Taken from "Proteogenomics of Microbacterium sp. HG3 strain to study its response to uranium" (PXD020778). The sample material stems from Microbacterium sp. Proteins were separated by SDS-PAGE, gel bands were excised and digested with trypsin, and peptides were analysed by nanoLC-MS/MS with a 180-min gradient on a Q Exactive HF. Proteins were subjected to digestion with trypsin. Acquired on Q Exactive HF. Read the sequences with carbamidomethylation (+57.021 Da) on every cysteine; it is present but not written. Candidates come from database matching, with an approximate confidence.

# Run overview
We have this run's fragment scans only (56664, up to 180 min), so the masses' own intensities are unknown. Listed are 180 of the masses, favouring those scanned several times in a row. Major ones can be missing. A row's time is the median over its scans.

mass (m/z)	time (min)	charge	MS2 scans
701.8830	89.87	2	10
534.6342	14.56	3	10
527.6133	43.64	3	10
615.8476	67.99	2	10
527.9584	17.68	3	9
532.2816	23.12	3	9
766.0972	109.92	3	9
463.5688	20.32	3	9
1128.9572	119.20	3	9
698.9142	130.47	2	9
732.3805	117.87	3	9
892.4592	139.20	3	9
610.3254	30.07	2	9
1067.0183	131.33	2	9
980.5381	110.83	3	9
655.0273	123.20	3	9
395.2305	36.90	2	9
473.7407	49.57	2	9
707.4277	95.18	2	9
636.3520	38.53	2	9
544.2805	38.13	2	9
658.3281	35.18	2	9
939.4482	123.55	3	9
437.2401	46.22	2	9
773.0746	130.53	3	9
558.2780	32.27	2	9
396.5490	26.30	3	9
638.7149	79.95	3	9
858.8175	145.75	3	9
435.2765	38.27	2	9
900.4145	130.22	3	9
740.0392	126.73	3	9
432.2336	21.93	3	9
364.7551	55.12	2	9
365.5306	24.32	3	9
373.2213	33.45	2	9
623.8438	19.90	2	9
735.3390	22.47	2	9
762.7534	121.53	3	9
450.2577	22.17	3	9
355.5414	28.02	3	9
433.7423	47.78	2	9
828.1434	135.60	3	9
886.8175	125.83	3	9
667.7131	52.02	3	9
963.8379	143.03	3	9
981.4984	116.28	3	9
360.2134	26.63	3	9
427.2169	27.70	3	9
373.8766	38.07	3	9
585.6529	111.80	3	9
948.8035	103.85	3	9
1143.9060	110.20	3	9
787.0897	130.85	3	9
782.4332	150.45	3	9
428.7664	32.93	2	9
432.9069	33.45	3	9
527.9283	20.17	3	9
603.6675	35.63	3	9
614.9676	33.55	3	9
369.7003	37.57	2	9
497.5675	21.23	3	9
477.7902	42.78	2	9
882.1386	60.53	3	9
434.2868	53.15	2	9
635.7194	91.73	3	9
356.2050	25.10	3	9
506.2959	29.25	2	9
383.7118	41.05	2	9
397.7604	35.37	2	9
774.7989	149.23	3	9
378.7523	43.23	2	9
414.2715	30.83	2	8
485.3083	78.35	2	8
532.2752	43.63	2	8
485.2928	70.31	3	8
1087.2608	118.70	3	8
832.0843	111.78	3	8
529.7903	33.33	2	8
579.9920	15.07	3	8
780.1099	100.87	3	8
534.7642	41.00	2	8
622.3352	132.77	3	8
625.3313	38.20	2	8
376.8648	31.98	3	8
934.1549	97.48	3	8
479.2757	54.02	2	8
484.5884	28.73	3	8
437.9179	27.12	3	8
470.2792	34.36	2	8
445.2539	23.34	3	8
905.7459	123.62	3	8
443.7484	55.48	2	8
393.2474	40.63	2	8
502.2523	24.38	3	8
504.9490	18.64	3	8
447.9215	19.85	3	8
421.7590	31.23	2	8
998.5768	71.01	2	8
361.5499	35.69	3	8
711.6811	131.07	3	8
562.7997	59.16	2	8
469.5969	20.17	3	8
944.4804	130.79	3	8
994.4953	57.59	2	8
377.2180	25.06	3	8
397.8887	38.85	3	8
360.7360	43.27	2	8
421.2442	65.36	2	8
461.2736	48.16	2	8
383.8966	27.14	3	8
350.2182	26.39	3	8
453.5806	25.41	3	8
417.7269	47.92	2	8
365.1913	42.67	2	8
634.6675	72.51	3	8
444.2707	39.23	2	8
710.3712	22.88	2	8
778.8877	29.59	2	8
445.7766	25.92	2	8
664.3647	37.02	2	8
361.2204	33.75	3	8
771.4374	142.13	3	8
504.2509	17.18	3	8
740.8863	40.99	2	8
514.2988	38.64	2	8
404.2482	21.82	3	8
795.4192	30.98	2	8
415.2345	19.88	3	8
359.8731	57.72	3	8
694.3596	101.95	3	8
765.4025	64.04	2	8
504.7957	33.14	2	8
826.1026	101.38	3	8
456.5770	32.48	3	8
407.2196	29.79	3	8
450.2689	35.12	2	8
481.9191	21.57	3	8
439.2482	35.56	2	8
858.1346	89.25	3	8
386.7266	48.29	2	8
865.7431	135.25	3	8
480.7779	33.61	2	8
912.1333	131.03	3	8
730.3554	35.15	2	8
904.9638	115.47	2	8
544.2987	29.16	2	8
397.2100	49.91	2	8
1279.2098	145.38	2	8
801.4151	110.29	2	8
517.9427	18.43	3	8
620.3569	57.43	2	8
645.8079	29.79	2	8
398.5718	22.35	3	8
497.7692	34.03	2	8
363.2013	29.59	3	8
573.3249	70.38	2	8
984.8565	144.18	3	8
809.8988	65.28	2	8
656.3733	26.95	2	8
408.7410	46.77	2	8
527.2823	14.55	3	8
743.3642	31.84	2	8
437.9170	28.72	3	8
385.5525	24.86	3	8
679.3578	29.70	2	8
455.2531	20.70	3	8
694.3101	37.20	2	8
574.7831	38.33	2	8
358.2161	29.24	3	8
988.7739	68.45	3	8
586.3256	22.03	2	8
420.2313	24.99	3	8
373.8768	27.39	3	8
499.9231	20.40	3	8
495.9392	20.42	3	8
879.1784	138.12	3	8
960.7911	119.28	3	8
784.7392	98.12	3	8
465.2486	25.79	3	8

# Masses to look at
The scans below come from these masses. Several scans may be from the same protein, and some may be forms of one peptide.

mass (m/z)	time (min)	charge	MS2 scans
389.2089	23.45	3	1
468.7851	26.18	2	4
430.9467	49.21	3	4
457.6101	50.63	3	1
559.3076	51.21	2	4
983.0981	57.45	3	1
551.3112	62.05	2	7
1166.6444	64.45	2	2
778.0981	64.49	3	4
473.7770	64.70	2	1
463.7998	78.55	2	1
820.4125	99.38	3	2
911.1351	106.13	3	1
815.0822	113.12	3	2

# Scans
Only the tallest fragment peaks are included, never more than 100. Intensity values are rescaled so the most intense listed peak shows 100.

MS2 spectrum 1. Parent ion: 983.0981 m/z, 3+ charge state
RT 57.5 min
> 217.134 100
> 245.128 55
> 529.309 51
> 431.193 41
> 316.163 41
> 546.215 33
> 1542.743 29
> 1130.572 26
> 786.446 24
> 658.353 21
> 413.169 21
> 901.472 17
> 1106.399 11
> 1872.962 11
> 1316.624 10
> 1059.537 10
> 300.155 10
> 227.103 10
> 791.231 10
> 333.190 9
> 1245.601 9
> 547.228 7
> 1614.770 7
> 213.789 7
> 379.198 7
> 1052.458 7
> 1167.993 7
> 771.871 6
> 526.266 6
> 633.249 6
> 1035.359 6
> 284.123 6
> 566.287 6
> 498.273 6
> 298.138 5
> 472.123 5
Explained peaks:
  217.13 int PF-CO
  227.10 int PE
  245.13 int PF
  284.12 int DAP
  298.14 int APE
  300.16 b3
  316.16 y3-NH3
  333.19 y3
  379.20 b4-H2O
  413.17 int DAPE
  431.19 int PFAD
  526.27 b5-H2O
  529.31 y5
  546.22 int PFADD
  633.25 int PFADDS
  658.35 y6
  771.87 y15++
  786.45 y7
  901.47 y8
  1059.54 y10
  1130.57 y11
  1245.60 y12
  1316.62 y13
  1542.74 y15
Ranking: {"EGLPFADDSGDDDAPEADASADKEPVSAR": "90%"}

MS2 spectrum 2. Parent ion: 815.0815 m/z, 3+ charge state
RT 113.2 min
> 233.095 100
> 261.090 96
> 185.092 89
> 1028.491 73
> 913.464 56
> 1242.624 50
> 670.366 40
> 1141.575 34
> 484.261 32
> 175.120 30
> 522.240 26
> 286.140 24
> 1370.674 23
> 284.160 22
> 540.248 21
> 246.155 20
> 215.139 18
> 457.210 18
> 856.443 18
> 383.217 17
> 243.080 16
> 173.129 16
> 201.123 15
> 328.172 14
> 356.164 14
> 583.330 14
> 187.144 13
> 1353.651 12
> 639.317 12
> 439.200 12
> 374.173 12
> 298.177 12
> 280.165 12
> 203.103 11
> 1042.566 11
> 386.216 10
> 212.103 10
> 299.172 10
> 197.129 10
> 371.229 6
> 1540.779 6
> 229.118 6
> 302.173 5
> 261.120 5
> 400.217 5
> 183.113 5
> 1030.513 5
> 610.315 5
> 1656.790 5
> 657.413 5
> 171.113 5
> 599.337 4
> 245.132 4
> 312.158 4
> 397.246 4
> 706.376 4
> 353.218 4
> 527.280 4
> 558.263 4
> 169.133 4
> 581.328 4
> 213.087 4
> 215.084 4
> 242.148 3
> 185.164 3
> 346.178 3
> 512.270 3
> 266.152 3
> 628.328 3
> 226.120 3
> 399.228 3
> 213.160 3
Explained peaks:
  171.11 int GL
  173.13 int TV-CO
  175.12 y1
  183.11 int TV-H2O
  185.09 int TT-H2O
  185.16 int VL-CO
  187.14 int IT-CO
  197.13 int IT-H2O
  201.12 int TV
  203.10 int TT
  213.16 int VL
  215.14 int IT
  229.12 int LD
  233.10 a2
  242.15 int LQ
  243.08 b2-H2O
  245.13 int MI
  246.16 y2
  261.09 b2
  284.16 int TTV-H2O
  286.14 int LDG
  299.17 int GLQ
  302.17 int TTV
  346.18 a3
  356.16 b3-H2O
  374.17 b3
  383.22 y3
  400.22 int GLQT
  457.21 b4-H2O
  484.26 y4
  558.26 b5-H2O
  583.33 y5
  670.37 y6
  856.44 y7
  913.46 y8
  1028.49 y9
  1141.58 y10
  1242.62 y11
  1353.65 y12-NH3
  1370.67 y12
  1540.78 y14
Ranking: {"EMITTVLDGLQTIDGWSVTHAR": "99%"}

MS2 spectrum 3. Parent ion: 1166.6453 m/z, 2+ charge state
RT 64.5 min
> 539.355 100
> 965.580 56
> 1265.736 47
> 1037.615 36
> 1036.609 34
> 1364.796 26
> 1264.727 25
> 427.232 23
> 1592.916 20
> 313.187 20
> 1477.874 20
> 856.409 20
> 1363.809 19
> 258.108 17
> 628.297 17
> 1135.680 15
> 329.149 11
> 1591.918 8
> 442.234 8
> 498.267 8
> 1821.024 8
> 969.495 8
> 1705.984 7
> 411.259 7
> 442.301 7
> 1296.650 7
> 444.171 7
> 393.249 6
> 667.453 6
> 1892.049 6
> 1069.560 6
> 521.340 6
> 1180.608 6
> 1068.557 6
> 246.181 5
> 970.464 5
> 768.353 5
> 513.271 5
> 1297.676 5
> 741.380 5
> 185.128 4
Explained peaks:
  185.13 b2
  246.18 y2
  258.11 int QE
  313.19 b3
  329.15 int AQE
  393.25 int PPVV
  427.23 int PNSK
  442.23 b4
  442.30 y4
  444.17 int QEAD
  513.27 b5
  539.36 y5
  628.30 b6
  667.45 y6
  741.38 b7
  856.41 b8
  965.58 y9
  969.50 b9
  1036.61 y10
  1037.62 y10 isotope
  1068.56 b10
  1069.56 b10 isotope
  1135.68 y11
  1264.73 y12
  1296.65 b12
  1363.81 y13
  1591.92 y15
Ranking: {"LAQEADLDLVEVAPNSKPPVVK": "99%"}

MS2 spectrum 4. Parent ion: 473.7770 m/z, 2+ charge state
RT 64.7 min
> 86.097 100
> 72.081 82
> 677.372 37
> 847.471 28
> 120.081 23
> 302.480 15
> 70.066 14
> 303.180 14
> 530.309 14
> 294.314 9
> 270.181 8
Explained peaks:
  72.08 imm. V
  86.10 imm. L/I
  120.08 imm. F
  270.18 b3
  303.18 y3
  530.31 y5
  677.37 y6
  847.47 y8
Ranking: {"VGLFNIGAR": "99%"}

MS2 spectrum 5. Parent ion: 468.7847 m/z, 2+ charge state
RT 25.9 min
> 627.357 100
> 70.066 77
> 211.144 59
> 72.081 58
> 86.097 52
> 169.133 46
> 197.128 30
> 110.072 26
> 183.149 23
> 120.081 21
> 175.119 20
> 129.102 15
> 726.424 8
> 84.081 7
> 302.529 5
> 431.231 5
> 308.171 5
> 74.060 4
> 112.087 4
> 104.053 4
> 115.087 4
Explained peaks:
  70.07 imm. P
  72.08 imm. V
  86.10 imm. L/I
  112.09 imm. R-NH3
  169.13 int PV-CO
  175.12 y1
  183.15 a2
  197.13 int PV
  211.14 b2
  627.36 y5
  726.42 y6
Ranking: {"LPVPVQQR": "99%"}

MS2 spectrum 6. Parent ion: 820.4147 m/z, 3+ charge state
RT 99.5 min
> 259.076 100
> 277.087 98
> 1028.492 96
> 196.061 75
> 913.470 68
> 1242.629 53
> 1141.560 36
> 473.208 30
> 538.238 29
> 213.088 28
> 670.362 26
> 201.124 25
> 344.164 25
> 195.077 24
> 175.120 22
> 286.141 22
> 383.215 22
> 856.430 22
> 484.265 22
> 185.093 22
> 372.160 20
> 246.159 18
Relative to scan 2, the neutral mass is about 16.00 Da heavier. The peaks in common include that scan's y3, y4, y6, y7, y8, y9, y10 and y11. Shifted by that mass: scan 2's b2 to 277.09.
Explained peaks:
  175.12 y1
  201.12 int TV
  213.09 b2-CH4SO
  246.16 y2
  259.08 b2-H2O
  277.09 b2
  286.14 int LDG
  372.16 b3-H2O
  383.22 y3
  473.21 b4-H2O
  484.27 y4
  670.36 y6
  856.43 y7
  913.47 y8
  1028.49 y9
  1141.56 y10
  1242.63 y11
Ranking: {"EM(ox)ITTVLDGLQTIDGWSVTHAR": "99%"}

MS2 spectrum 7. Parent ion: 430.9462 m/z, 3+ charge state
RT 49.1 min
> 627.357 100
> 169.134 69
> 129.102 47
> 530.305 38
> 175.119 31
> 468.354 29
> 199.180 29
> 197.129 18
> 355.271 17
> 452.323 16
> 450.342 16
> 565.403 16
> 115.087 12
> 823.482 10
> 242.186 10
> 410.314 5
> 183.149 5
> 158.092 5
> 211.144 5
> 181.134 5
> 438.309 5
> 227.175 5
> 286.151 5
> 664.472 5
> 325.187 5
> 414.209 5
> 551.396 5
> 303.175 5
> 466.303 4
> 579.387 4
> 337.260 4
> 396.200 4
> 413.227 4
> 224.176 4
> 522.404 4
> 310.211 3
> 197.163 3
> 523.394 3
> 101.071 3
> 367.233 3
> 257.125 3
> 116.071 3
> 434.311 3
Compared with scan 5, the neutral mass is about 354.26 Da heavier. Recurring here: scan 5's y1 and y5. Moved by the same mass: that scan's b2 to 565.40 (b5 here).
Explained peaks:
  101.07 imm. Q
  158.09 y1-NH3
  169.13 b3-H2O++
  175.12 y1
  183.15 int LP-CO
  197.13 int PV
  199.18 a2
  211.14 int LP
  227.18 b2
  242.19 int LK
  257.13 int QQ
  286.15 y2-NH3
  303.18 y2
  310.21 int LPV
  325.19 int PVQ
  337.26 b3-H2O
  355.27 b3
  413.23 y3-H2O
  414.21 y3-NH3
  438.31 int KLPV
  450.34 b4-H2O
  452.32 int LKLP
  468.35 b4
  530.31 y4
  565.40 b5
  627.36 y5
  664.47 b6
  823.48 y7
Ranking: {"LLKLPVPVQQR": "99%"}

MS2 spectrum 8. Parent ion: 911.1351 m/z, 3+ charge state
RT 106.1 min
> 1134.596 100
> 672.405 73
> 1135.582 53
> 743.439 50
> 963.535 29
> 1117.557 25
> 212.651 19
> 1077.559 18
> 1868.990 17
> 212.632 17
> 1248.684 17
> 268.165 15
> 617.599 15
Explained peaks:
  268.17 int PLG
  672.41 y6
  743.44 y7
  963.54 y9
  1077.56 y10
  1117.56 y11-NH3
  1134.60 y11
Ranking: {"VNEPLGVADDDVFLLGNGYAPTVTVR": "60%"}

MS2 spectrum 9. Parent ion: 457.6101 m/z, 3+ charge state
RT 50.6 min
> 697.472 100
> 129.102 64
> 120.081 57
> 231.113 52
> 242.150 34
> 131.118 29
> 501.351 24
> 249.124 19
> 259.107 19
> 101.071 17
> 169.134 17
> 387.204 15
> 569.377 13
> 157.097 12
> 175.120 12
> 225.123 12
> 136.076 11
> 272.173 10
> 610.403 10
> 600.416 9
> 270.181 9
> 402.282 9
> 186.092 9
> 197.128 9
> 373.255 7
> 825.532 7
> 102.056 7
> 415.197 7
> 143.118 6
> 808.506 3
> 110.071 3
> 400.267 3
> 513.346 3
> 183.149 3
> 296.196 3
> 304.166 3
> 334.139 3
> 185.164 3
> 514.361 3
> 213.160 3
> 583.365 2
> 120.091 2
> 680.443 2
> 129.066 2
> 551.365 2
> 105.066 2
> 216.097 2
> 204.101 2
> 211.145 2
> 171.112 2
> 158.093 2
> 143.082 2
Explained peaks:
  101.07 imm. Q
  102.06 a1
  120.08 imm. F
  129.10 y1-H2O
  157.10 int GV
  169.13 int PV-CO
  185.16 int VL-CO
  197.13 int PV
  213.16 int VL
  242.15 int LQ
  249.12 a2
  259.11 b2-H2O
  270.18 int GVL
  296.20 int PVV
  304.17 int FGV
  334.14 b3
  402.28 y3
  415.20 b4-H2O
  501.35 y4
  551.37 int PVVVR
  600.42 y5
  680.44 y6-NH3
  697.47 y6
  808.51 y7-NH3
  825.53 y7
Ranking: {"EFGVLQPVVVRK": "99%"}

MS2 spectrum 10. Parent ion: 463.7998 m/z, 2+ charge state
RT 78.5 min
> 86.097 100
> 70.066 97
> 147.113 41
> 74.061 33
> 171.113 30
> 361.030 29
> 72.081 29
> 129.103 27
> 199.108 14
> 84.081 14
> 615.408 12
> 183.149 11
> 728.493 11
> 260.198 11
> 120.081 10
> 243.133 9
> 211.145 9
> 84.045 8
Explained peaks:
  70.07 imm. P
  74.06 a1
  84.05 imm. E-H2O
  84.08 imm. K-NH3
  86.10 imm. L/I
  129.10 y1-H2O
  147.11 y1
  171.11 a2
  183.15 int PL-CO
  199.11 b2
  211.15 int PL
  243.13 int LE
  260.20 y2
  615.41 y5
  728.49 y6
Ranking: {"TPLELLLK": "99%"}

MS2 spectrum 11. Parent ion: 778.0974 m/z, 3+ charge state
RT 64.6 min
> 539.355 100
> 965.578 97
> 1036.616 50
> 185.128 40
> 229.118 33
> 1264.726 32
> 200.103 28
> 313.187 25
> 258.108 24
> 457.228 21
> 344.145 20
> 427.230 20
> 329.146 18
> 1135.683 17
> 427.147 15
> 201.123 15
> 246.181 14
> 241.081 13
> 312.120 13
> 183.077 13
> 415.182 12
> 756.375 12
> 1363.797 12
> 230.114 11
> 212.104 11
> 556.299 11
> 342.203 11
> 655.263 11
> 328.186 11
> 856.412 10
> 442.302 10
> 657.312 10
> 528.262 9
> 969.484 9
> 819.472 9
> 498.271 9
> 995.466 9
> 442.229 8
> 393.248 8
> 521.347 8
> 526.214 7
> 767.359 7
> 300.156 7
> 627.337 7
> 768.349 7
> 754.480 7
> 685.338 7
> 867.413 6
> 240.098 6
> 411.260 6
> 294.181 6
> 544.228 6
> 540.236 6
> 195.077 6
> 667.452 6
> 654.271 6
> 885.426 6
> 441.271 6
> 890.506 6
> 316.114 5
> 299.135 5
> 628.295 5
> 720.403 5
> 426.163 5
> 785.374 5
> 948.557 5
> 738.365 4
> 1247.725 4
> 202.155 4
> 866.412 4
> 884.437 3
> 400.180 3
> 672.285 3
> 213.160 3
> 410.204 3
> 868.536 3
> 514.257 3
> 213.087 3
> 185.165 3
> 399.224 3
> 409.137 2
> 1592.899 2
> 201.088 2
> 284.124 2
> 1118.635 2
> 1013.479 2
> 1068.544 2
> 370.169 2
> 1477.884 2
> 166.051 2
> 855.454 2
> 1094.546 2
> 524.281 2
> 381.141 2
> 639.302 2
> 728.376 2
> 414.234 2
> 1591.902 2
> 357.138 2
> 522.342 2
Same neutral mass as scan 3, in a different charge state and at about the same time. Shared peaks include that scan's y5, y6, y9, y10, y11, y12, y13 and y15.
Explained peaks:
  183.08 int EA-H2O
  185.13 b2
  185.17 int LV-CO
  200.10 int AQ
  201.09 int EA
  201.12 int DL-CO
  212.10 int PN
  213.16 int LV
  229.12 int DL
  230.11 int QE-CO
  240.10 int QE-H2O
  246.18 y2
  258.11 int QE
  294.18 int PPV
  299.14 int PNS
  300.16 int ADL
  313.19 b3
  316.11 int EAD
  328.19 int DLV
  329.15 int AQE
  342.20 int LDL
  344.15 int DLD
  370.17 int APNS
  393.25 int PPVV
  399.22 int VEVA
  400.18 int AQEA
  414.23 a4
  415.18 int ADLD
  427.23 int PNSK
  441.27 int LDLV
  442.23 b4
  442.30 y4
  457.23 int DLDL
  524.28 int PNSKP
  539.36 y5
  628.30 b6
  667.45 y6
  754.48 y7
  856.41 b8
  948.56 y9-NH3
  965.58 y9
  969.48 b9
  1036.62 y10
  1135.68 y11
  1264.73 y12
  1363.80 y13
  1591.90 y15
  1592.90 y15 isotope
Ranking: {"LAQEADLDLVEVAPNSKPPVVK": "99%"}

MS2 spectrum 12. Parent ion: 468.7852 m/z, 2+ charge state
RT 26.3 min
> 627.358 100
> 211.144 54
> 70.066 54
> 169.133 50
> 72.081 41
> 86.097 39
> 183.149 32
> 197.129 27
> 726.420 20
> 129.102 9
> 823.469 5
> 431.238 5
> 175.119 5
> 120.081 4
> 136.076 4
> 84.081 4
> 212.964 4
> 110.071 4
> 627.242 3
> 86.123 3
Same precursor as scan 5 and at about the same time. The peaks in common include that scan's b2, y1, y5 and y6.
Explained peaks:
  70.07 imm. P
  72.08 imm. V
  86.10 imm. L/I
  169.13 int PV-CO
  175.12 y1
  183.15 a2
  197.13 int PV
  211.14 b2
  431.24 y3
  627.36 y5
  726.42 y6
  823.47 y7
Ranking: {"LPVPVQQR": "99%"}

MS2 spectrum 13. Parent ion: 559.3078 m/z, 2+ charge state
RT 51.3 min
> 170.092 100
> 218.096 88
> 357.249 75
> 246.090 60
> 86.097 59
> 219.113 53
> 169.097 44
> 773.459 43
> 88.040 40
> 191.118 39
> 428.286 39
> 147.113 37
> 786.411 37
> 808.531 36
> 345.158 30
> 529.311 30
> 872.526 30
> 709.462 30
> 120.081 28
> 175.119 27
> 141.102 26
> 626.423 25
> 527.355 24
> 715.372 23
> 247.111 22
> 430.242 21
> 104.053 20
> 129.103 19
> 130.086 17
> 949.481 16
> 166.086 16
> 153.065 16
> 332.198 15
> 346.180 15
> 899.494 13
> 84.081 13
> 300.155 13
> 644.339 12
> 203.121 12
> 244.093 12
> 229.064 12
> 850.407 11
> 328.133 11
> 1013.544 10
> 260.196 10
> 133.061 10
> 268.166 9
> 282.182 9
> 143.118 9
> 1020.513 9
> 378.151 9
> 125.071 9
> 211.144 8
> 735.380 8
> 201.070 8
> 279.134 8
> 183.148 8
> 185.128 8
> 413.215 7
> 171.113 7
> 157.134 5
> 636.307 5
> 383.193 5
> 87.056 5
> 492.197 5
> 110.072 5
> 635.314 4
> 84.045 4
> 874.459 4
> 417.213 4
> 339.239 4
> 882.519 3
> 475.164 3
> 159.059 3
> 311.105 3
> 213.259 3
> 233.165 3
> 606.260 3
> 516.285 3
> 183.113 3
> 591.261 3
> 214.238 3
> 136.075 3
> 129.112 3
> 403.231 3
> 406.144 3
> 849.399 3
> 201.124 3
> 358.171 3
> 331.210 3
Explained peaks:
  84.08 imm. K-NH3
  86.10 imm. L/I
  87.06 a1
  104.05 imm. M
  129.10 y1-H2O
  130.09 y1-NH3
  147.11 y1
  218.10 a2
  229.06 b2-NH3
  246.09 b2
  260.20 y2
  268.17 int VAP
  282.18 int APL
  328.13 b3-NH3
  339.24 y3-H2O
  345.16 b3
  346.18 int VM(ox)V
  357.25 y3
  378.15 int MVM(ox)
  417.21 int M(ox)VVA
  428.29 y4
  475.16 b4-NH3
  492.20 b4
  527.36 y5
  591.26 b5
  626.42 y6
  709.46 y7-CH4SO
  773.46 y7
  808.53 y8-CH4SO
  872.53 y8
Ranking: {"NMVM(ox)VVAPLK": "99%"}

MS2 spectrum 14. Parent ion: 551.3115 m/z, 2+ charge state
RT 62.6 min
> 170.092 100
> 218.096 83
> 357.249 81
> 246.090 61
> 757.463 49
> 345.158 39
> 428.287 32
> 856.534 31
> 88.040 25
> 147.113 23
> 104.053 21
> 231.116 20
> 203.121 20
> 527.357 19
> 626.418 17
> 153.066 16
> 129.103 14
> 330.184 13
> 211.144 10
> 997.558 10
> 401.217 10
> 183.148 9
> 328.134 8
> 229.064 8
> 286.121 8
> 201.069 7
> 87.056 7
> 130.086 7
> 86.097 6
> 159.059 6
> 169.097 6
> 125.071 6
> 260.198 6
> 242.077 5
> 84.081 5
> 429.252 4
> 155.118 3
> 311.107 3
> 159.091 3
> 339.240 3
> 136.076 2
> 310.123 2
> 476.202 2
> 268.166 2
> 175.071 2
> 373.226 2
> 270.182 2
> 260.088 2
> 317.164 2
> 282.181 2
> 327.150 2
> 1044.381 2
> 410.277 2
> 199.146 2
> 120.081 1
Compared with scan 13, the neutral mass is about 15.99 Da lighter. The peaks in common include scan 13's b2, b3, y1, y2, y3, y4, y5 and y6. Moved by the same mass: that scan's b4 to 476.20, y7 to 757.46, y8 to 856.53.
Explained peaks:
  84.08 imm. K-NH3
  86.10 imm. L/I
  87.06 a1
  104.05 imm. M
  129.10 y1-H2O
  130.09 y1-NH3
  147.11 y1
  169.10 int AP
  183.15 int PL-CO
  199.15 int VV
  203.12 int MV-CO
  211.14 int PL
  218.10 a2
  229.06 b2-NH3
  231.12 int MV
  246.09 b2
  260.20 y2
  268.17 int VAP
  270.18 int VVA
  282.18 int APL
  317.16 a3
  327.15 b3-H2O
  328.13 b3-NH3
  330.18 int VMV
  339.24 y3-H2O
  345.16 b3
  357.25 y3
  410.28 y4-H2O
  428.29 y4
  429.25 int VMVV
  476.20 b4
  527.36 y5
  626.42 y6
  757.46 y7
  856.53 y8
Ranking: {"NMVMVVAPLK": "99%"}

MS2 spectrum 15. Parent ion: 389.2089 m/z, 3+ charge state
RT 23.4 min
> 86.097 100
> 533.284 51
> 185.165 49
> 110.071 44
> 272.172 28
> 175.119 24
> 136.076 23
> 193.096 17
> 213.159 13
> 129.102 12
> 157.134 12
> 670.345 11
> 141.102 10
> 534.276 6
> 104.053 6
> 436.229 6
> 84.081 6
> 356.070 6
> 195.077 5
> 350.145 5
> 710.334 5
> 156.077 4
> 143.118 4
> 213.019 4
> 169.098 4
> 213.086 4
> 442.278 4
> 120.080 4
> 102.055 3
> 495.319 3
Explained peaks:
  86.10 imm. L/I
  110.07 imm. H
  120.08 imm. F
  141.10 int AP-CO
  169.10 int AP
  175.12 y1
  185.17 a2
  213.09 int PD
  213.16 b2
  350.15 int PDH
  436.23 y4
  533.28 y5
  670.35 y6
Ranking: {"VIAPDHPGFGR": "99%"}

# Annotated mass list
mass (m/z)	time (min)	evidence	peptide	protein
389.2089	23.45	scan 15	VIAPDHPGFGR	-
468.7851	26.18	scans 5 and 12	LPVPVQQR	ParB/RepB/Spo0J family partition protein (A0AAJ5VB99)
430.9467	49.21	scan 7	LLKLPVPVQQR	ParB/RepB/Spo0J family partition protein (A0AAJ5VB99)
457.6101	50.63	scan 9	EFGVLQPVVVRK	ParB/RepB/Spo0J family partition protein (A0AAJ5VB99)
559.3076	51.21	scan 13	NMVM(ox)VVAPLK	infC
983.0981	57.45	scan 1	EGLPFADDSGDDDAPEADASADKEPVSAR	-
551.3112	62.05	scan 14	NMVMVVAPLK	infC
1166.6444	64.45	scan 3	LAQEADLDLVEVAPNSKPPVVK	infC
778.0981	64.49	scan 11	LAQEADLDLVEVAPNSKPPVVK	infC
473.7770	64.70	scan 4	VGLFNIGAR	ABC transporter permease (A0AAJ5VD76)
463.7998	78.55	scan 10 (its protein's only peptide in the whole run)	TPLELLLK	ATP-dependent DNA helicase RecQ (A0AAJ5VD18) (rests on one peptide)
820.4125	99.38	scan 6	EM(ox)ITTVLDGLQTIDGWSVTHAR	-
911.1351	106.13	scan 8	VNEPLGVADDDVFLLGNGYAPTVTVR (uncertain)	Cytochrome c biogenesis protein ResB (A0A4Y4BBB3), if the peptide is right
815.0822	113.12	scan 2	EMITTVLDGLQTIDGWSVTHAR	-

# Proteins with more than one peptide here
- Scans 3, 11, 13 and 14: 2 peptides of Translation initiation factor IF-3 (infC, A0AAD3X251, Microbacterium maritypicum). These scans cover residues 36-57 and 159-168 of its 207 residues.
- Scans 5, 7, 9 and 12: 3 peptides of ParB/RepB/Spo0J family partition protein (PWF71_17575, A0AAJ5VB99, Microbacterium maritypicum). These scans cover residues 93-104 and 196-206 of its 323 residues.